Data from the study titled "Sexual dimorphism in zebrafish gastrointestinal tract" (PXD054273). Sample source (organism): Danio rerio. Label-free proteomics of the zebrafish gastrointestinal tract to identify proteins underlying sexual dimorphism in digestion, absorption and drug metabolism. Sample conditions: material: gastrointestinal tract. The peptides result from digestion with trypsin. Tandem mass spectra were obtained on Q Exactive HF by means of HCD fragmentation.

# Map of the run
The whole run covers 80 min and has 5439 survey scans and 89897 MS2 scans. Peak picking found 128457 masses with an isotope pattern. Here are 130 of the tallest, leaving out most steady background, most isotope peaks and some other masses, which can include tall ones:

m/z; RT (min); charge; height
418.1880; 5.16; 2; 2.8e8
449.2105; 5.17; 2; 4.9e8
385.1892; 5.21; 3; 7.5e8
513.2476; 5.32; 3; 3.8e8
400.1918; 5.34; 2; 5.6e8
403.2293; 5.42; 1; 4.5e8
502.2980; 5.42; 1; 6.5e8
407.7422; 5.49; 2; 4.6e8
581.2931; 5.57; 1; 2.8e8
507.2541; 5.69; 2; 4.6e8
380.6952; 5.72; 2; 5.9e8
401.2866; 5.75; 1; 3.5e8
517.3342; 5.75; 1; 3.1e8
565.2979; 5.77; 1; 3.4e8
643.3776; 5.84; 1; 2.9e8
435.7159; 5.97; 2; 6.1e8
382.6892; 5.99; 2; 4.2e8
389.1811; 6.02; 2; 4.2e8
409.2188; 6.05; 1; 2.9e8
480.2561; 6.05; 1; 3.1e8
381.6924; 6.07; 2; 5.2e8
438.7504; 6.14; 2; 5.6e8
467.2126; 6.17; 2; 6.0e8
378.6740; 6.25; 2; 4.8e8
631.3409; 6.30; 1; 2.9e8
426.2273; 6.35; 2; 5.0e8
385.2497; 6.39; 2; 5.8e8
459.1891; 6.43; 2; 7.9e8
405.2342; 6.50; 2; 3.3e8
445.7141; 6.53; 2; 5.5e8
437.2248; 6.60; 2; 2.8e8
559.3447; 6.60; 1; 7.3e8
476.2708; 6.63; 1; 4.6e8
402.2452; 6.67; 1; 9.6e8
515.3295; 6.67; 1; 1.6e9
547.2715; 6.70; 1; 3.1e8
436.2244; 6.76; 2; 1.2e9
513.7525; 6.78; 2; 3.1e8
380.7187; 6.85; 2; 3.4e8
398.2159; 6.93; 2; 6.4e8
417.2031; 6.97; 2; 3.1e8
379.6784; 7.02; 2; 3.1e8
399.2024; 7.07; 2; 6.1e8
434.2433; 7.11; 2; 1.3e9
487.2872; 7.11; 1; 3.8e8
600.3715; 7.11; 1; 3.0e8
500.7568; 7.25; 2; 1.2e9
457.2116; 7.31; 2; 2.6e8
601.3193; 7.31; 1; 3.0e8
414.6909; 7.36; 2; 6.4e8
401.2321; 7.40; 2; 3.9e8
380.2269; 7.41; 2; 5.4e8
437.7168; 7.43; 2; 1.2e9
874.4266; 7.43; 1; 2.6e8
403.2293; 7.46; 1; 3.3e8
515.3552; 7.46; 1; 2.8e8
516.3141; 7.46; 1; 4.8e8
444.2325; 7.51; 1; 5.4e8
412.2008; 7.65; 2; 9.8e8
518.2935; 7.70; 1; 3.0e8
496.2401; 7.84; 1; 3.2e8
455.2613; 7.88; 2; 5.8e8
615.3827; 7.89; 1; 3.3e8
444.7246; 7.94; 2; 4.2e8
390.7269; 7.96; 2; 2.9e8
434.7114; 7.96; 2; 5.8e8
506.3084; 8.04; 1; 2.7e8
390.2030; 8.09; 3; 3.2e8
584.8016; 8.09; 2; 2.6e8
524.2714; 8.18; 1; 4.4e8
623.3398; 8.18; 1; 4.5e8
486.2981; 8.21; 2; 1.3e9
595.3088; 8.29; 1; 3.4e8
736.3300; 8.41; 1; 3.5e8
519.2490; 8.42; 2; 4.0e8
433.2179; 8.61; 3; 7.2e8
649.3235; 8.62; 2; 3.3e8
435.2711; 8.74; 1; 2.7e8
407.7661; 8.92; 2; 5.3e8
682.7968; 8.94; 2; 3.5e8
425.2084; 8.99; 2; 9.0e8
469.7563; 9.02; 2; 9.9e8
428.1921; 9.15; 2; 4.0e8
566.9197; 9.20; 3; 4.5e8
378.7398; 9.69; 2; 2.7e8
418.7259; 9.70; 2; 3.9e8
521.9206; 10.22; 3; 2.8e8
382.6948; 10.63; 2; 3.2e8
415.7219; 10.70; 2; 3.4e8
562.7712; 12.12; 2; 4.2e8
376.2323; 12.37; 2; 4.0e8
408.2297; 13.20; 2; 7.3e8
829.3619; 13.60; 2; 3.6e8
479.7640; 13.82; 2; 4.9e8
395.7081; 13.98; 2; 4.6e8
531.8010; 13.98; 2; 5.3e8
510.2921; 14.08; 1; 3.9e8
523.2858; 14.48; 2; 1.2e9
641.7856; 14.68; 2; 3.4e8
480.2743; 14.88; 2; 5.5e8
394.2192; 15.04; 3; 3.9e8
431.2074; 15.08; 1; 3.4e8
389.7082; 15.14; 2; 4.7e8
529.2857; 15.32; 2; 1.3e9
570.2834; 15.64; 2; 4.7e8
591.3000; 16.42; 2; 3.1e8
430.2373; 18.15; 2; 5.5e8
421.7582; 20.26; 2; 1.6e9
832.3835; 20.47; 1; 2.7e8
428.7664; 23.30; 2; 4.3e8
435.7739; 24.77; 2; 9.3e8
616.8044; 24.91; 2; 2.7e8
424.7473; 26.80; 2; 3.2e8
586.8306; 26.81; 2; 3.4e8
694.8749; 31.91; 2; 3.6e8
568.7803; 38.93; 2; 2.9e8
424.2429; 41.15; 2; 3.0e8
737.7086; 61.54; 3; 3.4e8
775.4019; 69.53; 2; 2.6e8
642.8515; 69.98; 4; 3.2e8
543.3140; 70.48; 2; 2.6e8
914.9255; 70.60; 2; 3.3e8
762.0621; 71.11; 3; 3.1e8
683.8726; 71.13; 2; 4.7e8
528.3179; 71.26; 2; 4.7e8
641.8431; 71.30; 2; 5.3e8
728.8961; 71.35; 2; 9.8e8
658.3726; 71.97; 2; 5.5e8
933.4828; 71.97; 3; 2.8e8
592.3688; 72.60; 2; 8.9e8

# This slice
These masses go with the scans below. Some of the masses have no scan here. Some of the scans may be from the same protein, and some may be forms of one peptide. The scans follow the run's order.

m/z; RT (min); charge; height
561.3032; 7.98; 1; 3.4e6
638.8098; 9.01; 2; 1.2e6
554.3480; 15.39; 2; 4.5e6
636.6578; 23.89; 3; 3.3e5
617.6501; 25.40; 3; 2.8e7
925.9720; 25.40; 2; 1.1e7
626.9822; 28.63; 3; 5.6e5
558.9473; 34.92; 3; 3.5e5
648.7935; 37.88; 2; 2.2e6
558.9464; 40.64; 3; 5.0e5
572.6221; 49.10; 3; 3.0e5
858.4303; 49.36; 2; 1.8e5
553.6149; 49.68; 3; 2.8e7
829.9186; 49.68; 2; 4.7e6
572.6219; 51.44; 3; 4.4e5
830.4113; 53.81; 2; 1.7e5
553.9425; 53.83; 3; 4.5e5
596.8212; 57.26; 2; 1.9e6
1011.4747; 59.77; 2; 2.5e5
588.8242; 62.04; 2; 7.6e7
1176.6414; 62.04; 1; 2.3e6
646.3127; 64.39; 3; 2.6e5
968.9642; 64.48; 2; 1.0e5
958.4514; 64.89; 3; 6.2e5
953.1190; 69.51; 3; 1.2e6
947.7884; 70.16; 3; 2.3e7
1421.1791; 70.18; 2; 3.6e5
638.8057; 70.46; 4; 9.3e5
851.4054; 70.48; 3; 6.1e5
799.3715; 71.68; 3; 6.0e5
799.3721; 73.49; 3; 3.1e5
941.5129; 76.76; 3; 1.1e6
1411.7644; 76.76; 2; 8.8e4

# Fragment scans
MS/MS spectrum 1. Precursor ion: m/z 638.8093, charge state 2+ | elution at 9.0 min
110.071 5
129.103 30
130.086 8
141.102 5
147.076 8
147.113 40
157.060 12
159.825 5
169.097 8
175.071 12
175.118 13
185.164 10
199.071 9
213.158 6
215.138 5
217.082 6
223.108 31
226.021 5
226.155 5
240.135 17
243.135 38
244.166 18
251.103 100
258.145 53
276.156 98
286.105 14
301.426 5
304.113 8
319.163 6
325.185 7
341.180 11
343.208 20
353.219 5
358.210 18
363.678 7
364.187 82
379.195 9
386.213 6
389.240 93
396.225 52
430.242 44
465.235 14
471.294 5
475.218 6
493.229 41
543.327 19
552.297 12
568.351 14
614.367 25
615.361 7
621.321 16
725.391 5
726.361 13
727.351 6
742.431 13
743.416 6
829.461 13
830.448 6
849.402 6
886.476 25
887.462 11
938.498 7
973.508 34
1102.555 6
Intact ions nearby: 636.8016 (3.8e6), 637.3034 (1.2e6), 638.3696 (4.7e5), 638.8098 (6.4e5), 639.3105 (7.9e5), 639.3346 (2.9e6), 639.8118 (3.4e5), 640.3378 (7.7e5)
Interpreted peaks:
ion	m/z
y1 +R	175.12
y3 +PA	343.21
y4 +S	430.24
y5 +I	543.33
y6 +A	614.37
y7 +Q	742.43
y8 +S	829.46
y9 +G	886.48
y10 +S	973.51
y11 +E	1102.56
b2 +SS	175.07
b3 +E	304.11
y7-NH3	725.39
b2-H2O	157.06
b3-H2O	286.11
a2	147.08
Proposed peptide: SSESGSQAISPAR
How sure: high, 99%
Source protein: pancreatic elastase II (ela2, F1Q5I4)

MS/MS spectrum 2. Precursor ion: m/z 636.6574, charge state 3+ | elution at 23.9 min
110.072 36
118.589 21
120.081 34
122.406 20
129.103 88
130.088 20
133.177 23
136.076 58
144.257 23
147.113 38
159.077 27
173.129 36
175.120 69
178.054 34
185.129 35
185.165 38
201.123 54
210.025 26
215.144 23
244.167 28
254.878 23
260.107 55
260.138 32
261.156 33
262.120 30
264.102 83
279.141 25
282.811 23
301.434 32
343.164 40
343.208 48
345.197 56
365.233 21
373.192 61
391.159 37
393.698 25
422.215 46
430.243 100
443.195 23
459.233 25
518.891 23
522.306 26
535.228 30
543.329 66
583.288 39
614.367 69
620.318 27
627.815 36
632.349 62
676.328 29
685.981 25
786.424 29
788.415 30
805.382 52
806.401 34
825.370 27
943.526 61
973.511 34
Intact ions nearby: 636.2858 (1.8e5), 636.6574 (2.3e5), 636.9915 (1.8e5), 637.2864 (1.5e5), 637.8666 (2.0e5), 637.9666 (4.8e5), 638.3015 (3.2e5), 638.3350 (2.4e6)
Interpreted peaks:
ion	m/z
y1 +R	175.12
y3 +PA	343.21
y4 +S	430.24
y5 +I	543.33
y6 +A	614.37
y10	973.51
b3 +[Carbamidomethyl]-HNL	422.22
b4²⁺ +P	260.14
b5 +L	632.35
b7-H2O	788.42
b8-H2O²⁺	459.23
imm. H	110.07
Proposed peptide: [Carbamidomethyl]-HNLPLSSESGSQAISPAR
How sure: low, 40%
Could also be: H[Carbamidomethyl]NLPLSSESGSQAISPAR [very low, 30%]
Localization is not certain.
Source protein: pancreatic elastase II (ela2, F1Q5I4), if the peptide is right

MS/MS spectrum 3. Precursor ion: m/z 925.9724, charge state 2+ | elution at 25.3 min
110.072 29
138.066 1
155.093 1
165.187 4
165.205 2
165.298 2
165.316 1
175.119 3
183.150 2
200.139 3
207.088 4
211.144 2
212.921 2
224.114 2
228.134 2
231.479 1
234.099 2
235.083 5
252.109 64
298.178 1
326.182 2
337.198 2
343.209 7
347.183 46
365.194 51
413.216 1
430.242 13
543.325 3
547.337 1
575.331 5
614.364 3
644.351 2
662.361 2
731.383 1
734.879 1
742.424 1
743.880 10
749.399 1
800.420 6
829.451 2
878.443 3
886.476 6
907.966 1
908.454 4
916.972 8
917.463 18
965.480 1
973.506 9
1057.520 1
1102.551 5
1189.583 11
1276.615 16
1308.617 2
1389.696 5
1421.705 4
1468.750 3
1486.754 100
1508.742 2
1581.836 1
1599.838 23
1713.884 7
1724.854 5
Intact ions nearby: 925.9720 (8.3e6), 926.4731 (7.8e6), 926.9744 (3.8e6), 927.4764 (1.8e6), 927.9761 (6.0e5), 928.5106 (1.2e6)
Against scan 1, the neutral mass is about 574.33 Da heavier. The peaks in common include scan 1's y4, y5, y6, y7, y8, y9, y10 and y11. Moved by the same mass: scan 1's b2 to 749.40 (b7 here), b3 to 878.44 (b8 here).
Interpreted peaks:
ion	m/z
y1 +R	175.12
y3 +PA	343.21
y4 +S	430.24
y5 +I	543.33
y6 +A	614.36
y7 +Q	742.42
y8 +S	829.45
y9 +G	886.48
y10 +S	973.51
y11 +E	1102.55
y12 +S	1189.58
y13 +S	1276.62
y14 +L	1389.70
y15 +P	1486.75
y15²⁺	743.88
y16 +L	1599.84
y16²⁺	800.42
y17 +N	1713.88
b2 +HN	252.11
b3 +L	365.19
b5 +PL	575.33
b6 +S	662.36
b7 +S	749.40
b8 +E	878.44
b9 +S	965.48
b13	1308.62
b14 +I	1421.71
b15 +S	1508.74
y3-NH3	326.18
y4-NH3	413.22
y15-H2O	1468.75
y15-H2O²⁺	734.88
y16-H2O	1581.84
b2-H2O	234.10
b2-NH3	235.08
b3-H2O	347.18
b6-H2O	644.35
b7-H2O	731.38
a2	224.11
a3	337.20
a5	547.34
p-H2O²⁺	916.97
p-NH3²⁺	917.46
LP-CO internal	183.15
NL-CO internal	200.14
LP internal	211.14
NL internal	228.13
PLS internal	298.18
imm. H	110.07
Proposed peptide: HNLPLSSESGSQAISPAR
How sure: high, 99%
Source protein: pancreatic elastase II (ela2, F1Q5I4)

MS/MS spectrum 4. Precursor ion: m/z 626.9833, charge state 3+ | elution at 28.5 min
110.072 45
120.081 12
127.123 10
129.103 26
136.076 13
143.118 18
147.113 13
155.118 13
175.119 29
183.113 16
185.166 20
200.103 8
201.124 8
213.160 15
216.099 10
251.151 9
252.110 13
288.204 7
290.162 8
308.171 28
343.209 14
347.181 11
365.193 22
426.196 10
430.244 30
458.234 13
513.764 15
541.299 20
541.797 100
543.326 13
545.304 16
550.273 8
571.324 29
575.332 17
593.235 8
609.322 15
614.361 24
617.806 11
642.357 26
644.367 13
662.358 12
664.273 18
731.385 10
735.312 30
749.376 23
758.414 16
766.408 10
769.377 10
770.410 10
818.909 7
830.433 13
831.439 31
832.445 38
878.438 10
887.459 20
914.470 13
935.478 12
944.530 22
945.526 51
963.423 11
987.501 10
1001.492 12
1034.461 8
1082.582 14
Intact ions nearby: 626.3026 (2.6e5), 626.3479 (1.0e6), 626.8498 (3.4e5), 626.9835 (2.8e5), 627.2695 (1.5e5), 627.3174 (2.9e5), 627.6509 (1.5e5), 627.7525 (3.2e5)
Against scan 3, the neutral mass is about 28.00 Da heavier. The peaks in common include that scan's b2, b3, b5, b6, b8, y1 and y3. Moved by the same mass: scan 3's y4 to 458.23, y5 to 571.32, y6 to 642.36, y7 to 770.41, y9 to 914.47.
Interpreted peaks:
ion	m/z
y1 +R	175.12
y3 +PA	343.21
y4 +S[Formyl]	458.23
y5 +I	571.32
y6 +A	642.36
y7 +Q	770.41
y9 +GS	914.47
y10 +S	1001.49
b2 +HN	252.11
b3 +L	365.19
b5 +PL	575.33
b6 +S	662.36
b8 +SE	878.44
b3-H2O	347.18
b7-H2O	731.39
imm. H	110.07
Proposed peptide: HNLPLSSESGSQAIS[Formyl]PAR
How sure: medium, 70%
Could also be: HNLPLSSESGS[Formyl]QAISPAR [very low, 10%]
Localization is not certain.
Source protein: pancreatic elastase II (ela2, F1Q5I4)

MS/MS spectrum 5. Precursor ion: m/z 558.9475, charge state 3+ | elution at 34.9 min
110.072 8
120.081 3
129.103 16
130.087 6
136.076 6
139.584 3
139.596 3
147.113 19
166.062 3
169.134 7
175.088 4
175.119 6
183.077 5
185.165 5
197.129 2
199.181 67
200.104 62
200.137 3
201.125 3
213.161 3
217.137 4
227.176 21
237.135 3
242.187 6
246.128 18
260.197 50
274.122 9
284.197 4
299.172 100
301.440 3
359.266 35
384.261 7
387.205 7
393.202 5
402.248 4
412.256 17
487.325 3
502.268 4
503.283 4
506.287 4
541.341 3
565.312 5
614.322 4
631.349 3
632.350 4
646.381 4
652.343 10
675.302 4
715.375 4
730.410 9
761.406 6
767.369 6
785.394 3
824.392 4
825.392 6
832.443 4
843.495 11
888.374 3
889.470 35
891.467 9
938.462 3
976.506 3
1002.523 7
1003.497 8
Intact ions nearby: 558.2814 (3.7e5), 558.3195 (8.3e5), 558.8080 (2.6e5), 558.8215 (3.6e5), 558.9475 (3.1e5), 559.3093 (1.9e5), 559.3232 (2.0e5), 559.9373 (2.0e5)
Interpreted peaks:
ion	m/z
y1 +R	175.12
y3 +NI	402.25
y4 +Y	565.31
y5 +S	652.34
y6 +D	767.37
y10²⁺	675.30
b2 +II	227.18
a2	199.18
imm. H	110.07
imm. Y	136.08
Proposed peptide: IIVHENW[Oxidation]DSYNIR
How sure: medium, 70%
Source protein: pancreatic elastase II (ela2, F1Q5I4), if the peptide is right

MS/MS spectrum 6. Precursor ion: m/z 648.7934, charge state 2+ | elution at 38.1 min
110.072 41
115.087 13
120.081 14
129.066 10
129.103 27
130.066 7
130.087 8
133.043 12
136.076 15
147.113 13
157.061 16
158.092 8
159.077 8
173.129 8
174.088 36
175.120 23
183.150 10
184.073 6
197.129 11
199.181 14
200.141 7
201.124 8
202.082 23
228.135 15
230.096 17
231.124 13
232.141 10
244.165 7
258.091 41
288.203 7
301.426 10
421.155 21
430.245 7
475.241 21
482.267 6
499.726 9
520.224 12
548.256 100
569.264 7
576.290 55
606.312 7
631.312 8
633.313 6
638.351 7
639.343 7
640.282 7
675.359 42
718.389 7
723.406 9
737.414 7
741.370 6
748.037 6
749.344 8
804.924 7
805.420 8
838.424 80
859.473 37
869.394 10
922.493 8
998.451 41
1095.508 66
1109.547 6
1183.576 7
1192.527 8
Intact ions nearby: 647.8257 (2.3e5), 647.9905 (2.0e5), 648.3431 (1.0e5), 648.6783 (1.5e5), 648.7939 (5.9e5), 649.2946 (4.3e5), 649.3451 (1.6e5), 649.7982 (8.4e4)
Interpreted peaks:
ion	m/z
y1 +R	175.12
y2 +G	232.14
y4 +GW	475.24
y5 +T	576.29
y6 +V	675.36
y7 +Y	838.42
y8 +C[Carbamidomethyl]	998.45
y8²⁺	499.73
y9 +P	1095.51
y9²⁺	548.26
b2 +NS	202.08
y1-NH3	158.09
b2-H2O	184.07
a2	174.09
p-NH3²⁺	640.28
TG internal	159.08
VT-CO internal	173.13
VT internal	201.12
PC[Carbamidomethyl]-CO internal	230.10
PC[Carbamidomethyl] internal	258.09
PC[Carbamidomethyl]Y internal	421.16
PC[Carbamidomethyl]YV internal	520.22
imm. C(cam)	133.04
imm. Y	136.08
Proposed peptide: NSPC[Carbamidomethyl]YVTGWGR
How sure: high, 99%
Source protein: pancreatic elastase II (ela2, F1Q5I4)

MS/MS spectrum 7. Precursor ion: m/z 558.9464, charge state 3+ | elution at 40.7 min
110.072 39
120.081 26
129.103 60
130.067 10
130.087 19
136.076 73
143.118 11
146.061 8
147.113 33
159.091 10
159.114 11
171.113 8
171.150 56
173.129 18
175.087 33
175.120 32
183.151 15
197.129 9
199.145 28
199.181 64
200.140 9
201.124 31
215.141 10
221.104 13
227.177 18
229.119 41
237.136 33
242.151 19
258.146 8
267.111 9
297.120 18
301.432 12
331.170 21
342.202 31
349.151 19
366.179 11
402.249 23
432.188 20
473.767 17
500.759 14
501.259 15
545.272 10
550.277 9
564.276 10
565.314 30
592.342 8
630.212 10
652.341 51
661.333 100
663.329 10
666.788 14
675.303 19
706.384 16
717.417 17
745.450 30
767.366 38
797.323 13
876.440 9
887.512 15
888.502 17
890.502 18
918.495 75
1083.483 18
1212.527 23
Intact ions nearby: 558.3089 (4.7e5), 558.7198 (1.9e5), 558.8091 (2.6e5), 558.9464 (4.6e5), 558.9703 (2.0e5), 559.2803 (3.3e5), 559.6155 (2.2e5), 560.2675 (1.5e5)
Interpreted peaks:
ion	m/z
y1 +R	175.12
y3 +NI	402.25
y4 +Y	565.31
y5 +S	652.34
y6 +D	767.37
y8 +NW[Oxidation]	1083.48
y9 +E	1212.53
y10²⁺ +H	675.30
b2 +II	227.18
b5 +VHE	592.34
b6 +N	706.38
y10-NH3²⁺	666.79
a2	199.18
VHE internal	366.18
imm. H	110.07
imm. Y	136.08
imm. W	159.09
Proposed peptide: IIVHENW[Oxidation]DSYNIR
How sure: fairly high, 90%
Source protein: pancreatic elastase II (ela2, F1Q5I4)

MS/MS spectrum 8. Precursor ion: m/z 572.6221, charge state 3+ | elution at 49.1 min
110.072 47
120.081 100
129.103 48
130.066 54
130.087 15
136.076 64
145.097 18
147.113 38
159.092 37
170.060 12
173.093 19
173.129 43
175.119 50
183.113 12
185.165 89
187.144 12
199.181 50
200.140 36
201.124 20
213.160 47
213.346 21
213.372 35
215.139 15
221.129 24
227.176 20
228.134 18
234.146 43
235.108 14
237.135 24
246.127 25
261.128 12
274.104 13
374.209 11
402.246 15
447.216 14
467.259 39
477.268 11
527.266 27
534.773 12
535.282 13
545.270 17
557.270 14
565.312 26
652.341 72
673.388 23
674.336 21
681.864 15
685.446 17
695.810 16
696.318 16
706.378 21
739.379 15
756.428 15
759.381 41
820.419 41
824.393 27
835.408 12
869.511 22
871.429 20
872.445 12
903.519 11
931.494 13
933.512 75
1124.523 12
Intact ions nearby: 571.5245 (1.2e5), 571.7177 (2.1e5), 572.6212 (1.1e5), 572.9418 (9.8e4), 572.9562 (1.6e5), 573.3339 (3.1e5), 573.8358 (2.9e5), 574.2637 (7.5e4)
Against scan 7, this peptide measures about 41.03 Da heavier. The peaks in common include scan 7's b2, b6, y1, y3, y4 and y5. Moved by the same mass, divided by the ion's charge: that scan's y8 to 1124.52, y10²⁺ to 695.81.
Interpreted peaks:
ion	m/z
y1 +R	175.12
y3 +NI	402.25
y4 +Y	565.31
y5 +S	652.34
y6 +D[Carbamidomethyl]	824.39
y8 +NW	1124.52
y10²⁺ +HE	695.81
b2 +II	227.18
b6	706.38
a2	199.18
imm. H	110.07
imm. Y	136.08
imm. W	159.09
y10²⁺ isotope	696.32
Proposed peptide: IIVHENWD[Carbamidomethyl]SYNIR
How sure: fairly high, 90%
Source protein: pancreatic elastase II (ela2, F1Q5I4)

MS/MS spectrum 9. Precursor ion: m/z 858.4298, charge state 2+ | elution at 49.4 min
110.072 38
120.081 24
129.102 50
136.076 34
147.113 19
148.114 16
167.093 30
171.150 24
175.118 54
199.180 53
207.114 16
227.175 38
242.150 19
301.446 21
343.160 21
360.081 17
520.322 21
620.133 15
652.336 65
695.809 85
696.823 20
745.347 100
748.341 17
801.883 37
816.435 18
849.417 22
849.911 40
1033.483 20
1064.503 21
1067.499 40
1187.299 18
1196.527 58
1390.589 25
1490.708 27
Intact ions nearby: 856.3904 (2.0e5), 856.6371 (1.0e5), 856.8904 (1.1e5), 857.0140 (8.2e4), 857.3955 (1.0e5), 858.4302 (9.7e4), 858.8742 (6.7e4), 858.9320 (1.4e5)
Same neutral mass as scan 8, in a different charge state and at about the same time. A modification may sit on another residue here, which would move the fragments between the two sites. Shared peaks include that scan's b2, y1, y5 and y10²⁺.
Interpreted peaks:
ion	m/z
y1 +R	175.12
y5	652.34
y8 +NWD	1067.50
y9 +E	1196.53
y10 +H[Carbamidomethyl]	1390.59
y10²⁺	695.81
y11²⁺ +V	745.35
y12²⁺ +I	801.88
b2 +II	227.18
b4 +VH[Carbamidomethyl]	520.32
b8	1064.50
a2	199.18
p-H2O²⁺	849.42
p-NH3²⁺	849.91
imm. H	110.07
imm. Y	136.08
Proposed peptide: IIVH[Carbamidomethyl]ENWDSYNIR
How sure: fairly high, 90%
Source protein: pancreatic elastase II (ela2, F1Q5I4)

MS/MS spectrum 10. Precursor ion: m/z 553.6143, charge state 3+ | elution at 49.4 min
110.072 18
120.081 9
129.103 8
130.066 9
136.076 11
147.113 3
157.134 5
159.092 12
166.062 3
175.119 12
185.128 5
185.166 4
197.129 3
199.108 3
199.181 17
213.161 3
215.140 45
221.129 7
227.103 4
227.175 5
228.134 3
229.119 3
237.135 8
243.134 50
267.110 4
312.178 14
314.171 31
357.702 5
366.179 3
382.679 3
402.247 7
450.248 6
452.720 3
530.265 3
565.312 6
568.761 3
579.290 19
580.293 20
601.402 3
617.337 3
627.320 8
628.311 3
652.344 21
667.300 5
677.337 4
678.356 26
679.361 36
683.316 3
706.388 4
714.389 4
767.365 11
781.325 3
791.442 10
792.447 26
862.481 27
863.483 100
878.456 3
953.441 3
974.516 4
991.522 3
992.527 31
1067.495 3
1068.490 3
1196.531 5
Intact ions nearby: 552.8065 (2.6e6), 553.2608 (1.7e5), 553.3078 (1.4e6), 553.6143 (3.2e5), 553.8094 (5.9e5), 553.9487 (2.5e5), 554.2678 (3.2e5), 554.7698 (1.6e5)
Relative to scan 8, the neutral mass is about 57.02 Da lighter. The peaks in common include scan 8's b2, b6, y1, y3, y4 and y5. Moved by the same mass, divided by the ion's charge: that scan's y6 to 767.37, y8 to 1067.50, y10²⁺ to 667.30.
Interpreted peaks:
ion	m/z
y1 +R	175.12
y3 +NI	402.25
y4 +Y	565.31
y5 +S	652.34
y6 +D	767.37
y7 +W	953.44
y8 +N	1067.50
y9 +E	1196.53
y10²⁺ +H	667.30
b2 +II	227.18
b6	706.39
a2	199.18
imm. H	110.07
imm. Y	136.08
imm. W	159.09
y8 isotope	1068.49
Proposed peptide: IIVHENWDSYNIR
How sure: high, 99%
Source protein: pancreatic elastase II (ela2, F1Q5I4)

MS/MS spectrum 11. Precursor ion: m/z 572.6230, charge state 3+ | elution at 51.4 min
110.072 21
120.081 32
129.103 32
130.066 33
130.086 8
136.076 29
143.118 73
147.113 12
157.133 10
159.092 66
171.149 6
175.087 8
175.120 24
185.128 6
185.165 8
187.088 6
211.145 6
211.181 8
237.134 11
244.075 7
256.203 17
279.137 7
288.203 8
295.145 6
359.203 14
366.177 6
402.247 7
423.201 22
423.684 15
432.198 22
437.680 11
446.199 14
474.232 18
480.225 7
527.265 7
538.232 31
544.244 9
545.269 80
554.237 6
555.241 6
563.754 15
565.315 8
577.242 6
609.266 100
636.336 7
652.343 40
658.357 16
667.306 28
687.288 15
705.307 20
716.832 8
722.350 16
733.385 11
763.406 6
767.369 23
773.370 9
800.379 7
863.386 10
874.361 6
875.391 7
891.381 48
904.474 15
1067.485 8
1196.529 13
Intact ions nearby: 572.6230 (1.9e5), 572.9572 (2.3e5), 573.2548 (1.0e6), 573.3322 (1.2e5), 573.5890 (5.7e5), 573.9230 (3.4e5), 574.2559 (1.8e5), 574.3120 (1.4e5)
The same neutral mass as scan 9, at another charge, but 2 min later. A modification may sit on another residue here, which would move the fragments between the two sites. Recurring here: that scan's y1, y5, y8 and y9.
Interpreted peaks:
ion	m/z
y1 +R	175.12
y2 +I	288.20
y3 +N	402.25
y4 +Y	565.32
y5 +S	652.34
y6 +D	767.37
y8 +NW	1067.49
y9 +E	1196.53
y10²⁺ +H	667.31
y11²⁺ +V	716.83
y12²⁺ +I	773.37
b6	763.41
a1	143.12
a2	256.20
VHE internal	366.18
imm. H	110.07
imm. Y	136.08
imm. W	159.09
Proposed peptide: [Carbamidomethyl]-IIVHENWDSYNIR
How sure: fairly high, 85%
Source protein: pancreatic elastase II (ela2, F1Q5I4)

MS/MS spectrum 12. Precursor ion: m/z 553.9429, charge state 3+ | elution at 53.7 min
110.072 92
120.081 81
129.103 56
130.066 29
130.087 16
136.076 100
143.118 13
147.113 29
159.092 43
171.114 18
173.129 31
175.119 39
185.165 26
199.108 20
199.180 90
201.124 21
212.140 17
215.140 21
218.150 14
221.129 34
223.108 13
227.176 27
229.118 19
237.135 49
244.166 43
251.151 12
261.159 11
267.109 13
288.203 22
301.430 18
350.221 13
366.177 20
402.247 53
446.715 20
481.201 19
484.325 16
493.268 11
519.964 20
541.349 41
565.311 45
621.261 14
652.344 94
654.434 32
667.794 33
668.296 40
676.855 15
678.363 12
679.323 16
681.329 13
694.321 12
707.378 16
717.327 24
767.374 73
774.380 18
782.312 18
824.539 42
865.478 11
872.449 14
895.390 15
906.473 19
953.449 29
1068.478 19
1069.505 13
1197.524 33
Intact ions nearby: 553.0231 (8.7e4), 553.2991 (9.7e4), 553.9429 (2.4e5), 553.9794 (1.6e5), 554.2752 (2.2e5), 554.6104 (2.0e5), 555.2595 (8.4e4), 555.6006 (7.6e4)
Against scan 10, the neutral mass is about 0.99 Da heavier. The peaks in common include that scan's b2, y1, y3, y4, y5, y6 and y7. Shifted by that mass, divided by the ion's charge: that scan's b6 to 707.38, y8 to 1068.48, y9 to 1197.52, y10²⁺ to 667.79.
Interpreted peaks:
ion	m/z
y1 +R	175.12
y2 +I	288.20
y3 +N	402.25
y4 +Y	565.31
y5 +S	652.34
y6 +D	767.37
y7 +W	953.45
y8 +N[Deamidated]	1068.48
y9 +E	1197.52
y10²⁺ +H	667.79
y11²⁺ +V	717.33
b2 +II	227.18
b6	707.38
a2	199.18
VH internal	237.14
HE internal	267.11
IVH internal	350.22
VHE internal	366.18
imm. H	110.07
imm. Y	136.08
imm. W	159.09
y10²⁺ isotope	668.30
Proposed peptide: IIVHEN[Deamidated]WDSYNIR
How sure: high, 99%
Source protein: pancreatic elastase II (ela2, F1Q5I4)

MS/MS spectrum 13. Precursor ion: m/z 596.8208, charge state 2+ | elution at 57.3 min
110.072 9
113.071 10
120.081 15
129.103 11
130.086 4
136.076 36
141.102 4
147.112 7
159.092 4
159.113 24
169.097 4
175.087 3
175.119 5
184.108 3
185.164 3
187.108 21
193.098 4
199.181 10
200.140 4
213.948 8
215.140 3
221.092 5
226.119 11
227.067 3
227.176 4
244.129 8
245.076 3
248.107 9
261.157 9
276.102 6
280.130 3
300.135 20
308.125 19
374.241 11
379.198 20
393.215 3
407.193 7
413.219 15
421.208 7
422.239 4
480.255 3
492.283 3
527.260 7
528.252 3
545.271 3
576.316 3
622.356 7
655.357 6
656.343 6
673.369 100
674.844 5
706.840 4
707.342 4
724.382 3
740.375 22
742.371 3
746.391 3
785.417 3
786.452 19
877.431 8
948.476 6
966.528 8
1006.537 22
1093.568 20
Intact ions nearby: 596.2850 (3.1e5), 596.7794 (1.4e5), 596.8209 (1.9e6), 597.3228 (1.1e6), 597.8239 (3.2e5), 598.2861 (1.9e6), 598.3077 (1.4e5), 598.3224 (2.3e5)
Interpreted peaks:
ion	m/z
y1 +K	147.11
y2 +N	261.16
y3 +I	374.24
y4 +W[Oxidation]	576.32
y5 +P	673.37
y6 +I	786.45
y8 +GY	1006.54
y9 +S	1093.57
b2 +VS	187.11
b3 +G	244.13
b4 +Y	407.19
y1-H2O	129.10
y1-NH3	130.09
y5-NH3	656.34
b2-H2O	169.10
b3-H2O	226.12
a2	159.11
a4	379.20
GY-CO internal	193.10
GY internal	221.09
PW[Oxidation] internal	300.14
SGY internal	308.13
IPW[Oxidation] internal	413.22
SGYI internal	421.21
PW[Oxidation]IN internal	527.26
imm. Y	136.08
imm. W	159.09
Proposed peptide: VSGYIPW[Oxidation]INK
How sure: medium, 70%
Source protein: pancreatic elastase II (ela2, F1Q5I4), if the peptide is right

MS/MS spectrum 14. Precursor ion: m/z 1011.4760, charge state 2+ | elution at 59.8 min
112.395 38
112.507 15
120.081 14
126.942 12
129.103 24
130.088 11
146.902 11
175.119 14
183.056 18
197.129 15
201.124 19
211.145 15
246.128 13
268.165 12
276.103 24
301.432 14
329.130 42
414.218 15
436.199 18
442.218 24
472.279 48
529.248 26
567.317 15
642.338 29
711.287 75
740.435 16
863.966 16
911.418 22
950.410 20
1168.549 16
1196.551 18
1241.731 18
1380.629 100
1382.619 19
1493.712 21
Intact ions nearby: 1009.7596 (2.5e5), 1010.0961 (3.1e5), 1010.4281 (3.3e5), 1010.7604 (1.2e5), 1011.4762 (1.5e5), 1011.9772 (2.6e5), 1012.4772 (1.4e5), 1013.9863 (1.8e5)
Interpreted peaks:
ion	m/z
y2 +PC[Carbamidomethyl]	276.10
y6	711.29
y11	1168.55
y13 +PD	1380.63
y14 +L	1493.71
y17²⁺ +PAC[Carbamidomethyl]	911.42
b2 +IS	201.12
b5 +PAC[Carbamidomethyl]	529.25
b6 +L	642.34
LP internal	211.15
PAC[Carbamidomethyl] internal	329.13
PHNS internal	436.20
Proposed peptide: ISPAC[Carbamidomethyl]LPDSGSILPHNSPC[Carbamidomethyl]
How sure: fairly high, 90%
Source protein: pancreatic elastase II (ela2, F1Q5I4)

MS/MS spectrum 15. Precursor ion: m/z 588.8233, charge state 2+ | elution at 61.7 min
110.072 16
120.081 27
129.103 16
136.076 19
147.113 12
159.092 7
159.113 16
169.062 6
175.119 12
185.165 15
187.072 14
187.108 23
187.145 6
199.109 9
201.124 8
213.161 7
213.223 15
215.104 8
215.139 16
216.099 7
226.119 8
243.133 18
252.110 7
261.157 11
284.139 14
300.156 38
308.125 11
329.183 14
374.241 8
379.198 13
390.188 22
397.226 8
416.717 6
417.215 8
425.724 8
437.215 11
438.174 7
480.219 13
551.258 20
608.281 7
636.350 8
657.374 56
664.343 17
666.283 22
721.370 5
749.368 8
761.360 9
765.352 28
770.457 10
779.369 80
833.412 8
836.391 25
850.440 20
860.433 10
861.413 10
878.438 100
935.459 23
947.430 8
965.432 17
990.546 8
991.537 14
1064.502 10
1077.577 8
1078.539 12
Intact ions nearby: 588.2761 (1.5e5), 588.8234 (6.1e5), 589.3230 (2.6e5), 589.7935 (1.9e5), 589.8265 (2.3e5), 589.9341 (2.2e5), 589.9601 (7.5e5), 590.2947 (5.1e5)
Interpreted peaks:
ion	m/z
y1 +K	147.11
y2 +N	261.16
y3 +I	374.24
y5 +PW	657.37
y6 +I	770.46
y8 +GY	990.55
y9 +S	1077.58
b2 +VS	187.11
y1-H2O	129.10
b3-H2O	226.12
a2	159.11
imm. Y	136.08
imm. W	159.09
Proposed peptide: VSGYIPWINK
How sure: high, 99%
Source protein: pancreatic elastase II (ela2, F1Q5I4)

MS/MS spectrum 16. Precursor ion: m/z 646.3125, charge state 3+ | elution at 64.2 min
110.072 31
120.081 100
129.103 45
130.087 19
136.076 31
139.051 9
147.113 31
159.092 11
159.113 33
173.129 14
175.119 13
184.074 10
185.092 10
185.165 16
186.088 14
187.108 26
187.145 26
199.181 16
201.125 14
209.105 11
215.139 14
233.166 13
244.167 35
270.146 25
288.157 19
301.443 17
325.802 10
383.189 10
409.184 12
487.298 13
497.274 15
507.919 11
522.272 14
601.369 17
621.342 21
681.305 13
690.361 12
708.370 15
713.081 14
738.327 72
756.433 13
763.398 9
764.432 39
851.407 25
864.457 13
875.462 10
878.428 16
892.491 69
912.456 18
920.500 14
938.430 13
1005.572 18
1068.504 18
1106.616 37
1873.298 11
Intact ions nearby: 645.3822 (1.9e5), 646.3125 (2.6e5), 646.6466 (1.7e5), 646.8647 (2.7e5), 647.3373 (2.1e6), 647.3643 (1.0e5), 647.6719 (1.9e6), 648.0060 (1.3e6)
Interpreted peaks:
ion	m/z
y1 +K	147.11
y2 +P	244.17
y5 +C[Carbamidomethyl]NY	681.31
y6 +G	738.33
y7 +L	851.41
b4	409.18
b5 +I	522.27
b6 +V	621.34
b7 +S	708.37
b9 +FG	912.46
y1-H2O	129.10
y1-NH3	130.09
b7-H2O	690.36
b11-H2O	1068.50
a2	187.11
SL-CO internal	173.13
SL internal	201.13
SSL-H2O internal	270.15
SSL internal	288.16
imm. H	110.07
imm. F	120.08
imm. Y	136.08
Proposed peptide: DVHGIVSFGSSLGC[Carbamidomethyl]NYPK
How sure: high, 99%
Source protein: pancreatic elastase II (ela2, F1Q5I4)

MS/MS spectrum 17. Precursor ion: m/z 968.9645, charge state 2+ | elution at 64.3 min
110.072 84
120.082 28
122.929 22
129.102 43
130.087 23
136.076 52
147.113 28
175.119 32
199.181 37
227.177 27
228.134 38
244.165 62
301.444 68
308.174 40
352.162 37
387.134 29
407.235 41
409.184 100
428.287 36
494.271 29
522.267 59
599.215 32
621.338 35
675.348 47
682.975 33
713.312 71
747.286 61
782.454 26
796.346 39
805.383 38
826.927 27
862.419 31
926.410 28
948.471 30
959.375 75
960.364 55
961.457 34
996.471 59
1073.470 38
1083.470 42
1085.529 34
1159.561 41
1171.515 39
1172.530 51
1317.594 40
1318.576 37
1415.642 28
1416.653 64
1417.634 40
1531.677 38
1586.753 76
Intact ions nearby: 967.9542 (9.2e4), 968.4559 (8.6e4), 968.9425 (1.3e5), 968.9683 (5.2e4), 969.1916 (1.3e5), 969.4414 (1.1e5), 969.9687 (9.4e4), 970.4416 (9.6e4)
The same neutral mass as scan 16, at another charge and at about the same time. Recurring here: scan 16's b4, b5, b6, y1 and y2.
Interpreted peaks:
ion	m/z
y1 +K	147.11
y2 +P	244.17
y3 +Y	407.24
b3 +DVH	352.16
b4 +G	409.18
b5 +I	522.27
b6 +V	621.34
b14	1416.65
y1-H2O	129.10
y1-NH3	130.09
a5	494.27
HGI internal	308.17
imm. H	110.07
imm. F	120.08
imm. Y	136.08
Proposed peptide: DVHGIVSFGSSLGC[Carbamidomethyl]NYPK
How sure: fairly high, 90%
Source protein: pancreatic elastase II (ela2, F1Q5I4)

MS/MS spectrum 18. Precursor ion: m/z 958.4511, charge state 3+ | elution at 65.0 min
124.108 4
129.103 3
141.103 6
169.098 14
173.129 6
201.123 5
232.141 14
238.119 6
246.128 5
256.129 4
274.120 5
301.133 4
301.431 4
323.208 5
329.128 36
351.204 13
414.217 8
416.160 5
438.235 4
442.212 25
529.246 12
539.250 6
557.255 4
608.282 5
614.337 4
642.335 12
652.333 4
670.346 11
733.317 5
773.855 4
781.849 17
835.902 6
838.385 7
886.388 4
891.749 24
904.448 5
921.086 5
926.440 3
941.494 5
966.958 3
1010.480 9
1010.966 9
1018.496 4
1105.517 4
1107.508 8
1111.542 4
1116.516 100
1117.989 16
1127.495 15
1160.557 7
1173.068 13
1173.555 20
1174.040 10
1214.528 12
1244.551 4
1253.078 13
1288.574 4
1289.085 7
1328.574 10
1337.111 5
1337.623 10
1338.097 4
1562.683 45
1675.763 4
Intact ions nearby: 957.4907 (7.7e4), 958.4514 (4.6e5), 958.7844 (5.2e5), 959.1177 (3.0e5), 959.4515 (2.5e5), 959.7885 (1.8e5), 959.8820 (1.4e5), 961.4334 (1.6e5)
Against scan 14, the neutral mass is about 851.39 Da heavier. The peaks in common include scan 14's b2, b5 and b6. Moved by the same mass, divided by the ion's charge: that scan's y2 to 1127.50 (y9 here), y6 to 1562.68 (y13 here), y17²⁺ to 1337.11 (y24²⁺ here).
Interpreted peaks:
ion	m/z
y2 +GR	232.14
y5 +TGW[Dioxidation]	608.28
y9	1127.50
y10 +S	1214.53
y11 +N	1328.57
y12²⁺ +H	733.32
y13 +P	1562.68
y13²⁺	781.85
y14 +L	1675.76
y14²⁺	838.39
y17²⁺ +GSI	966.96
y18²⁺ +S	1010.48
y20²⁺ +PD	1116.52
y21²⁺ +L	1173.07
y22²⁺ +C[Carbamidomethyl]	1253.08
y23²⁺ +A	1288.57
y24²⁺ +P	1337.11
y24³⁺	891.75
b2 +IS	201.12
b5 +PAC[Carbamidomethyl]	529.25
b6 +L	642.34
y20-H2O²⁺	1107.51
y22-NH3²⁺	1244.55
b4-H2O	351.20
a2	173.13
a6	614.34
PA-CO internal	141.10
PA internal	169.10
SPA-H2O internal	238.12
C[Carbamidomethyl]L-CO internal	246.13
SPA internal	256.13
C[Carbamidomethyl]L internal	274.12
PAC[Carbamidomethyl] internal	329.13
SPAC[Carbamidomethyl] internal	416.16
PAC[Carbamidomethyl]L internal	442.21
PDSGSI internal	557.26
y23²⁺ isotope	1289.09
y24²⁺ isotope	1337.62
Proposed peptide: ISPAC[Carbamidomethyl]LPDSGSILPHNSPC[Carbamidomethyl]YVTGW[Dioxidation]GR
How sure: fairly high, 85%
Source protein: pancreatic elastase II (ela2, F1Q5I4)

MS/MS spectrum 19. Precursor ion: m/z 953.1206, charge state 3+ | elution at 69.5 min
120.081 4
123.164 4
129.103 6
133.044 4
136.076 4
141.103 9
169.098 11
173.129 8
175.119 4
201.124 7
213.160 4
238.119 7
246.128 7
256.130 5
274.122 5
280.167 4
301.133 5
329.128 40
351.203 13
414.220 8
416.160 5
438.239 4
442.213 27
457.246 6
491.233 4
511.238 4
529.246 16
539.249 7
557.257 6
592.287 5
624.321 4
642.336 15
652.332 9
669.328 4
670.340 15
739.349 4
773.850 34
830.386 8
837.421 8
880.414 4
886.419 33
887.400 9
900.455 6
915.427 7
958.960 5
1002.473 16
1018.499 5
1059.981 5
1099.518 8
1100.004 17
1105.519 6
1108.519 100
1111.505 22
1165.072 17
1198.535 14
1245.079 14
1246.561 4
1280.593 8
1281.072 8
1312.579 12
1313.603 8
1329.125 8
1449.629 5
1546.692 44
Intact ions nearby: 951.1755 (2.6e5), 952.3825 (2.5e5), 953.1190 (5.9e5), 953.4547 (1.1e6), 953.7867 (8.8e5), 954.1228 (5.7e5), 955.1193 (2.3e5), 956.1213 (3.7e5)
Relative to scan 18, this peptide measures about 15.99 Da lighter. Shared peaks include scan 18's b2, b5 and b6. Moved by the same mass: scan 18's y5 to 592.29, y9 to 1111.51, y10 to 1198.54, y11 to 1312.58, y13 to 1546.69.
Interpreted peaks:
ion	m/z
y1 +R	175.12
y4 +GW[Oxidation]G	491.23
y5 +T	592.29
y9	1111.51
y10 +S	1198.54
y11 +N	1312.58
y12 +H	1449.63
y13 +P	1546.69
y13²⁺	773.85
y14²⁺ +L	830.39
y17²⁺ +GSI	958.96
y19²⁺ +DS	1059.98
y20²⁺ +P	1108.52
y21²⁺ +L	1165.07
y22²⁺ +C[Carbamidomethyl]	1245.08
y23²⁺ +A	1280.59
y24²⁺ +P	1329.13
y24³⁺	886.42
y25³⁺ +S	915.43
b2 +IS	201.12
b5 +PAC[Carbamidomethyl]	529.25
b6 +L	642.34
b19²⁺	1002.47
b24²⁺	1313.60
y20-H2O²⁺	1099.52
y20-NH3²⁺	1100.00
b3-H2O	280.17
b4-H2O	351.20
b5-H2O	511.24
b6-H2O	624.32
a2	173.13
PA-CO internal	141.10
PA internal	169.10
SPA-H2O internal	238.12
C[Carbamidomethyl]L-CO internal	246.13
SPA internal	256.13
C[Carbamidomethyl]L internal	274.12
PAC[Carbamidomethyl] internal	329.13
SPAC[Carbamidomethyl] internal	416.16
PAC[Carbamidomethyl]L internal	442.21
PDSGSI internal	557.26
imm. C(cam)	133.04
imm. Y	136.08
Proposed peptide: ISPAC[Carbamidomethyl]LPDSGSILPHNSPC[Carbamidomethyl]YVTGW[Oxidation]GR
How sure: medium, 70%
Source protein: pancreatic elastase II (ela2, F1Q5I4), if the peptide is right

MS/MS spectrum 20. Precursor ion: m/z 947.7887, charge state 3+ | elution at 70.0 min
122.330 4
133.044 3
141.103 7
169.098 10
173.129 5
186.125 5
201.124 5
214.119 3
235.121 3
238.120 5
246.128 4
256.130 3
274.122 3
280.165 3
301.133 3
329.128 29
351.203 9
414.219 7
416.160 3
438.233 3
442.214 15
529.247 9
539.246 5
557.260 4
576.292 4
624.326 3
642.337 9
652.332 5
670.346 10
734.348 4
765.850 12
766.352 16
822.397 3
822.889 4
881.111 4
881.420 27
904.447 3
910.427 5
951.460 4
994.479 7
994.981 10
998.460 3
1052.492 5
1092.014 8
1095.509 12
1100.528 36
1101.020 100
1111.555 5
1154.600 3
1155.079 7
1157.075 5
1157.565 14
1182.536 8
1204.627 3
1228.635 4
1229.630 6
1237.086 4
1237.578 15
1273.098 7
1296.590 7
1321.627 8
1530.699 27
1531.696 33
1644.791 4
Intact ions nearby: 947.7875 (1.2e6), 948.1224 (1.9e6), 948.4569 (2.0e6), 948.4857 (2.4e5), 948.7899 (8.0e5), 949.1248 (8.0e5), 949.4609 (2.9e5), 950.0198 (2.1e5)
Against scan 18, the neutral mass is about 31.99 Da lighter. Recurring here: that scan's b2, b5 and b6. Moved by the same mass: that scan's y5 to 576.29, y9 to 1095.51, y10 to 1182.54, y11 to 1296.59, y13 to 1530.70.
Interpreted peaks:
ion	m/z
y4²⁺	238.12
y5 +T	576.29
y9	1095.51
y10 +S	1182.54
y11 +N	1296.59
y13 +PH	1530.70
y13²⁺	765.85
y14²⁺ +L	822.40
y18²⁺	994.48
y20²⁺ +PD	1100.53
y21²⁺ +L	1157.08
y22²⁺ +C[Carbamidomethyl]	1237.09
b2 +IS	201.12
b5 +PAC[Carbamidomethyl]	529.25
b6 +L	642.34
b10	998.46
y9-H2O²⁺	539.25
y20-NH3²⁺	1092.01
b3-H2O	280.17
b4-H2O	351.20
b6-H2O	624.33
a2	173.13
SPA internal	256.13
GWG internal	301.13
PAC[Carbamidomethyl] internal	329.13
SPAC[Carbamidomethyl] internal	416.16
PAC[Carbamidomethyl]L internal	442.21
PDSGSI internal	557.26
imm. C(cam)	133.04
y13²⁺ isotope	766.35
y18²⁺ isotope	994.98
y13 isotope	1531.70
Proposed peptide: ISPAC[Carbamidomethyl]LPDSGSILPHNSPC[Carbamidomethyl]YVTGWGR
How sure: high, 99%
Source protein: pancreatic elastase II (ela2, F1Q5I4)

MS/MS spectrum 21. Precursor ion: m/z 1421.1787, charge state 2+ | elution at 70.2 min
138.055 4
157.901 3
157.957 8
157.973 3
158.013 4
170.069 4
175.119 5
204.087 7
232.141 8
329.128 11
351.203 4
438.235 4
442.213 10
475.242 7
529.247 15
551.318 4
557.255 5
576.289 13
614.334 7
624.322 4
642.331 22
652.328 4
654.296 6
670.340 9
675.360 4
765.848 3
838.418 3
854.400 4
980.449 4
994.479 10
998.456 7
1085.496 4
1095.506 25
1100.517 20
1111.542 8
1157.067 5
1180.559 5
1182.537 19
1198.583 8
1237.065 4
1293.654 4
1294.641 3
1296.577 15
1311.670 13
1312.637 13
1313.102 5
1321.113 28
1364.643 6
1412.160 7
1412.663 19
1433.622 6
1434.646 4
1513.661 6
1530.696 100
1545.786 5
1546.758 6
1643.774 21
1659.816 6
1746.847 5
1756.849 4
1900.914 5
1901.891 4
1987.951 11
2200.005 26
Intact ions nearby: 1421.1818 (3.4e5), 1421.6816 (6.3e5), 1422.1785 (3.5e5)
The same neutral mass as scan 20, at another charge and at about the same time. The peaks in common include scan 20's y10, y11, y13, y13²⁺, y18²⁺, y20²⁺, y21²⁺ and y22²⁺.
Interpreted peaks:
ion	m/z
y1 +R	175.12
y2 +G	232.14
y4 +GW	475.24
y5 +T	576.29
y6 +V	675.36
y7 +Y	838.42
y9 +PC[Carbamidomethyl]	1095.51
y10 +S	1182.54
y11 +N	1296.58
y12 +H	1433.62
y13 +P	1530.70
y13²⁺	765.85
y14 +L	1643.77
y15 +I	1756.85
y17 +GS	1900.91
y18 +S	1987.95
y18²⁺	994.48
y20 +PD	2200.01
y20²⁺	1100.52
y21²⁺ +L	1157.07
y22²⁺ +C[Carbamidomethyl]	1237.07
y24²⁺ +PA	1321.11
y25²⁺ +S	1364.64
b5	529.25
b6 +L	642.33
b8 +PD	854.40
b10 +SG	998.46
b11 +S	1085.50
b12 +I	1198.58
b13 +L	1311.67
b15 +PH	1545.79
b16 +N	1659.82
b17 +S	1746.85
y13-NH3	1513.66
b4-H2O	351.20
b6-H2O	624.32
b10-H2O	980.45
b12-H2O	1180.56
b13-H2O	1293.65
a6	614.33
p-H2O²⁺	1412.16
p-NH3²⁺	1412.66
PAC[Carbamidomethyl] internal	329.13
PAC[Carbamidomethyl]L internal	442.21
PDSGSI internal	557.26
PAC[Carbamidomethyl]LPD internal	654.30
Proposed peptide: ISPAC[Carbamidomethyl]LPDSGSILPHNSPC[Carbamidomethyl]YVTGWGR
How sure: high, 99%
Source protein: pancreatic elastase II (ela2, F1Q5I4)

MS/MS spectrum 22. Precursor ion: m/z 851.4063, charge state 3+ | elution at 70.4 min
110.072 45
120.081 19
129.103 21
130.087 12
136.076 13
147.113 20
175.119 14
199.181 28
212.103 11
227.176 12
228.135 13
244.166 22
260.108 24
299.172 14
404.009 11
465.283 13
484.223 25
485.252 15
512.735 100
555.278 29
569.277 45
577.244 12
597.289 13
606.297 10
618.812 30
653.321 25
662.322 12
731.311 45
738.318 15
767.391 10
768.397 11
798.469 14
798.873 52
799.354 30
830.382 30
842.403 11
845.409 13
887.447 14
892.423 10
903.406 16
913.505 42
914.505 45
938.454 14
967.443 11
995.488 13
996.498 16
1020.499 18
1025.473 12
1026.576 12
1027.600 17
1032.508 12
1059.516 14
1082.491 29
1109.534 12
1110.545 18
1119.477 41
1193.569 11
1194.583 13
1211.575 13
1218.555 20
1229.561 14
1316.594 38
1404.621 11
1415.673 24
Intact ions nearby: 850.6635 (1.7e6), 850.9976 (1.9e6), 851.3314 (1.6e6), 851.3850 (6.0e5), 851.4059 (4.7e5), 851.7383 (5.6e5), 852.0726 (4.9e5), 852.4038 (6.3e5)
Against scan 16, this peptide measures about 615.28 Da heavier. Shared peaks include scan 16's y1, y2 and y6.
Interpreted peaks:
ion	m/z
y1 +K	147.11
y2 +P	244.17
y6	738.32
y8 +SL	938.45
y9 +S	1025.47
y10 +G	1082.49
y11 +F	1229.56
y12 +S	1316.59
y13 +V	1415.67
b6	731.31
b7 +V	830.38
b8 +H	967.44
b8²⁺	484.22
b9²⁺ +G	512.74
b10²⁺ +I	569.28
b11²⁺ +V	618.81
b12²⁺ +S	662.32
y1-H2O	129.10
y1-NH3	130.09
b12-H2O²⁺	653.32
b15-H2O²⁺	798.87
b16-H2O²⁺	842.40
p-H2O³⁺	845.41
imm. H	110.07
imm. F	120.08
imm. Y	136.08
Proposed peptide: RDGTWDVHGIVSFGSSLGC[Carbamidomethyl]NYPK
How sure: high, 99%
Source protein: pancreatic elastase II (ela2, F1Q5I4)

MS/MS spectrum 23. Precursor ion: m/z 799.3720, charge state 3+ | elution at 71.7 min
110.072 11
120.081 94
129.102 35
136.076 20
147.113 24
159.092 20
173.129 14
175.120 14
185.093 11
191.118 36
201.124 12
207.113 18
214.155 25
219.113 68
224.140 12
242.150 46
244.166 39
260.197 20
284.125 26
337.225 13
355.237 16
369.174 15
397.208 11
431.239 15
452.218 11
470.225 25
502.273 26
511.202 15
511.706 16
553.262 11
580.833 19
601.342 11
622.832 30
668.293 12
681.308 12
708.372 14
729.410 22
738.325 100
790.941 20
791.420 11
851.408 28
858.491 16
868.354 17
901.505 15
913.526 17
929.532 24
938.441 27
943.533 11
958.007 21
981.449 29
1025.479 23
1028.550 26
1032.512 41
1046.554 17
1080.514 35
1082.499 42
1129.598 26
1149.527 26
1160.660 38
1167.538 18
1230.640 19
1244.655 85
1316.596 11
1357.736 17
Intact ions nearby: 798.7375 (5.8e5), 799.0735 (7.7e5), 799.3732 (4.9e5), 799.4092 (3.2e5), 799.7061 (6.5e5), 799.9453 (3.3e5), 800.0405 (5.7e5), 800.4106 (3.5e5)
Compared with scan 22, the neutral mass is about 156.10 Da lighter. The peaks in common include that scan's y1, y2, y6, y8, y9, y10 and y12.
Interpreted peaks:
ion	m/z
y1 +K	147.11
y2 +P	244.17
y5 +C[Carbamidomethyl]NY	681.31
y6 +G	738.33
y7 +L	851.41
y8 +S	938.44
y9 +S	1025.48
y10 +G	1082.50
y12 +SF	1316.60
b8	868.35
b9 +I	981.45
b10 +V	1080.51
b11 +S	1167.54
y1-H2O	129.10
b11-H2O	1149.53
imm. H	110.07
imm. F	120.08
imm. Y	136.08
imm. W	159.09
Proposed peptide: DGTWDVHGIVSFGSSLGC[Carbamidomethyl]NYPK
How sure: high, 99%
Source protein: pancreatic elastase II (ela2, F1Q5I4)

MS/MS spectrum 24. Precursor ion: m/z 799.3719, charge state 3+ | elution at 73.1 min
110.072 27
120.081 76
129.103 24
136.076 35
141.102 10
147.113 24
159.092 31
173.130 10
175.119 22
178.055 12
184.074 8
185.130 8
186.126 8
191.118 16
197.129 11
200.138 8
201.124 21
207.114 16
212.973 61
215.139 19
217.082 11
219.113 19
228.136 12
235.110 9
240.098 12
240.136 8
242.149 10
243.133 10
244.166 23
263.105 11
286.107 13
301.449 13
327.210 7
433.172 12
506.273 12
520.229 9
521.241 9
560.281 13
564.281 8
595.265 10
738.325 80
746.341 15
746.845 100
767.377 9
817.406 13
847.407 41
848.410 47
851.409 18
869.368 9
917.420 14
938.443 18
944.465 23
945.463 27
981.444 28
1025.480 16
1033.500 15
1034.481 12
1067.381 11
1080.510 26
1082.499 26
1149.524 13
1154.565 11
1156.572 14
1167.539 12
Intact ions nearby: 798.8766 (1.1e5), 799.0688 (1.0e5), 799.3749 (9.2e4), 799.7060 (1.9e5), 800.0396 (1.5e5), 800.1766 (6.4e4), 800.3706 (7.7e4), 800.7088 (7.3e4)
Same precursor as scan 23. The peaks in common include scan 23's b11, y1, y2, y6, y7, y8, y9 and y10.
Interpreted peaks:
ion	m/z
y1 +K	147.11
y2 +P	244.17
y6	738.33
y7 +L	851.41
y8 +S	938.44
y9 +S	1025.48
y10 +G	1082.50
b9	981.44
b10 +V	1080.51
b11 +S	1167.54
y1-H2O	129.10
b11-H2O	1149.52
imm. H	110.07
imm. F	120.08
imm. Y	136.08
imm. W	159.09
Proposed peptide: DGTWDVHGIVSFGSSLGC[Carbamidomethyl]NYPK
How sure: fairly high, 90%
Source protein: pancreatic elastase II (ela2, F1Q5I4)

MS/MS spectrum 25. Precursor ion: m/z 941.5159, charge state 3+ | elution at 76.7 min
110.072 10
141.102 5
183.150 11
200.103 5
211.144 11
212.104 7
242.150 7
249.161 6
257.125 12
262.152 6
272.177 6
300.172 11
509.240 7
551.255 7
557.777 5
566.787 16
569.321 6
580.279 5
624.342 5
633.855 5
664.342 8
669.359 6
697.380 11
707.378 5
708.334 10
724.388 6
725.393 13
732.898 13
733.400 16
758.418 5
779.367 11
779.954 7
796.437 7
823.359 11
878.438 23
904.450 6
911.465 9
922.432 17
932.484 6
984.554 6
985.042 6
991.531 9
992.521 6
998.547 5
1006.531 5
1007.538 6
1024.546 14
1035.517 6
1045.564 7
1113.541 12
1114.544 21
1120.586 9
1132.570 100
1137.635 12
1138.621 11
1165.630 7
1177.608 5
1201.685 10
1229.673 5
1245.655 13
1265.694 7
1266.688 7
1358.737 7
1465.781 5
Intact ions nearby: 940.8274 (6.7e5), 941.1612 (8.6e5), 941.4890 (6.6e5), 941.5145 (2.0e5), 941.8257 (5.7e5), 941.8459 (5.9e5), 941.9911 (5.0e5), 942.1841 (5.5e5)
Interpreted peaks:
ion	m/z
y4	509.24
y5 +A	580.28
y6 +Q	708.33
y7 +D	823.36
y8 +V	922.43
y9 +I	1035.52
y10 +P	1132.57
y10²⁺	566.79
y11 +L	1245.66
y12 +L	1358.74
b2 +LW	300.17
b8	796.44
b9 +D	911.47
b10 +I	1024.55
b11 +L	1137.64
b12 +Q	1265.69
b10-H2O	1006.53
a2	272.18
PI-CO internal	183.15
QA internal	200.10
PI internal	211.14
GGP internal	212.10
LQ internal	242.15
QQ internal	257.13
b10-H2O isotope	1007.54
b12 isotope	1266.69
Proposed peptide: LWTGGPIADILQQALLPIVDQATC[Carbamidomethyl]TK
How sure: fairly high, 90%
Source protein: pancreatic elastase II (ela2, F1Q5I4)

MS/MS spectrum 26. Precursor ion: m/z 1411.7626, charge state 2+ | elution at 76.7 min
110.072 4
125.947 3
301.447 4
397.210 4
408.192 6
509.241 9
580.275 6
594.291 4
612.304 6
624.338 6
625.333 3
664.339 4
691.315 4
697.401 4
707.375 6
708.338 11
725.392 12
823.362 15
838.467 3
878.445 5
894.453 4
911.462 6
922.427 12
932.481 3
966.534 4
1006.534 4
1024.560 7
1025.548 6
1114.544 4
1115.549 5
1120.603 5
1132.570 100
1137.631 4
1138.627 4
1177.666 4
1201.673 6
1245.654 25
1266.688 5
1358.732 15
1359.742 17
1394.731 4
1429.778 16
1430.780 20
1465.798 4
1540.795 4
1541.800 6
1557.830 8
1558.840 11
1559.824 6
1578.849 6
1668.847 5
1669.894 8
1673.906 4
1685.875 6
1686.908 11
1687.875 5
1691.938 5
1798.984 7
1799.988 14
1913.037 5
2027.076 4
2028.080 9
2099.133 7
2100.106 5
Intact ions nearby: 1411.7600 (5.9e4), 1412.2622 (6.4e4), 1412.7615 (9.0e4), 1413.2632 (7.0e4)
The same neutral mass as scan 25, at another charge and at about the same time. Recurring here: that scan's y4, y5, y6, y7, y8, y10, y11 and y12.
Interpreted peaks:
ion	m/z
y3 +C[Carbamidomethyl]TK	408.19
y4 +T	509.24
y5 +A	580.28
y6 +Q	708.34
y7 +D	823.36
y8 +V	922.43
y10 +PI	1132.57
y11 +L	1245.65
y12 +L	1358.73
y13 +A	1429.78
y14 +Q	1557.83
y15 +Q	1685.88
y16 +L	1798.98
y18 +DI	2027.08
b6	612.30
b7 +I	725.39
b9 +AD	911.46
b10 +I	1024.56
b11 +L	1137.63
y6-NH3	691.32
y10-H2O	1114.54
y10-NH3	1115.55
y14-NH3	1540.80
y15-NH3	1668.85
b7-H2O	707.38
b10-H2O	1006.53
b16-NH3	1673.91
a7	697.40
PIAD internal	397.21
PIVDQA internal	624.34
b11 isotope	1138.63
y12 isotope	1359.74
y13 isotope	1430.78
y14-NH3 isotope	1541.80
y14 isotope	1558.84
y16 isotope	1799.99
Proposed peptide: LWTGGPIADILQQALLPIVDQATC[Carbamidomethyl]TK
How sure: high, 99%
Source protein: pancreatic elastase II (ela2, F1Q5I4)

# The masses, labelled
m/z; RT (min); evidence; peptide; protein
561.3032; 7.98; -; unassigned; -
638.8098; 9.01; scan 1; SSESGSQAISPAR; ela2
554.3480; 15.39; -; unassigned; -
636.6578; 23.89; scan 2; [Carbamidomethyl]-HNLPLSSESGSQAISPAR (only a guess); ela2, if the peptide is right
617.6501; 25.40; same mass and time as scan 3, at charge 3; HNLPLSSESGSQAISPAR; ela2
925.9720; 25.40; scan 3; HNLPLSSESGSQAISPAR; ela2
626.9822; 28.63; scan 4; HNLPLSSESGSQAIS[Formyl]PAR (site uncertain); ela2
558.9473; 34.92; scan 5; IIVHENW[Oxidation]DSYNIR (uncertain); ela2, if the peptide is right
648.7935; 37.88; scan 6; NSPC[Carbamidomethyl]YVTGWGR; ela2
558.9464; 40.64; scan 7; IIVHENW[Oxidation]DSYNIR; ela2
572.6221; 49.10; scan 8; IIVHENWD[Carbamidomethyl]SYNIR; ela2
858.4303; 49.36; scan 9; IIVH[Carbamidomethyl]ENWDSYNIR; ela2
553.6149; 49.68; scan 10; IIVHENWDSYNIR; ela2
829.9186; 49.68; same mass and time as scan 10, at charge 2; IIVHENWDSYNIR; ela2
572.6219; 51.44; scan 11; [Carbamidomethyl]-IIVHENWDSYNIR; ela2
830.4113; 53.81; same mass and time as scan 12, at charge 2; IIVHEN[Deamidated]WDSYNIR; ela2
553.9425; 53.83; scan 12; IIVHEN[Deamidated]WDSYNIR; ela2
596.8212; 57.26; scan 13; VSGYIPW[Oxidation]INK (uncertain); ela2, if the peptide is right
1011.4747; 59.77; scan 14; ISPAC[Carbamidomethyl]LPDSGSILPHNSPC[Carbamidomethyl]; ela2
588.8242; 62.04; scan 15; VSGYIPWINK; ela2
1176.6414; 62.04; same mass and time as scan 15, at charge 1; VSGYIPWINK; ela2
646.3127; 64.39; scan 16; DVHGIVSFGSSLGC[Carbamidomethyl]NYPK; ela2
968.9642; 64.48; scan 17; DVHGIVSFGSSLGC[Carbamidomethyl]NYPK; ela2
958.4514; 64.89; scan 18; ISPAC[Carbamidomethyl]LPDSGSILPHNSPC[Carbamidomethyl]YVTGW[Dioxidation]GR; ela2
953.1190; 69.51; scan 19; ISPAC[Carbamidomethyl]LPDSGSILPHNSPC[Carbamidomethyl]YVTGW[Oxidation]GR (uncertain); ela2, if the peptide is right
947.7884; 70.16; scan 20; ISPAC[Carbamidomethyl]LPDSGSILPHNSPC[Carbamidomethyl]YVTGWGR; ela2
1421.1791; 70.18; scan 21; ISPAC[Carbamidomethyl]LPDSGSILPHNSPC[Carbamidomethyl]YVTGWGR; ela2
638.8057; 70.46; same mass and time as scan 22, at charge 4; RDGTWDVHGIVSFGSSLGC[Carbamidomethyl]NYPK; ela2
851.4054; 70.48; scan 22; RDGTWDVHGIVSFGSSLGC[Carbamidomethyl]NYPK; ela2
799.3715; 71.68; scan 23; DGTWDVHGIVSFGSSLGC[Carbamidomethyl]NYPK; ela2
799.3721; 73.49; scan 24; DGTWDVHGIVSFGSSLGC[Carbamidomethyl]NYPK; ela2
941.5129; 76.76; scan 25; LWTGGPIADILQQALLPIVDQATC[Carbamidomethyl]TK; ela2
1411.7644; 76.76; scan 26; LWTGGPIADILQQALLPIVDQATC[Carbamidomethyl]TK; ela2

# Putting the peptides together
- Scans 1, 3, 4, 6, 7, 8, 9, 10, 11, 12, 14, 15, 16, 17, 18, 20, 21, 22, 23, 24, 25 and 26: 11 peptides of pancreatic elastase II (ela2, F1Q5I4). These scans cover residues 86-116, 134-185, 222-244 and 252-261 of its 266 residues. Scans 2, 5, 13 and 19 may belong here too.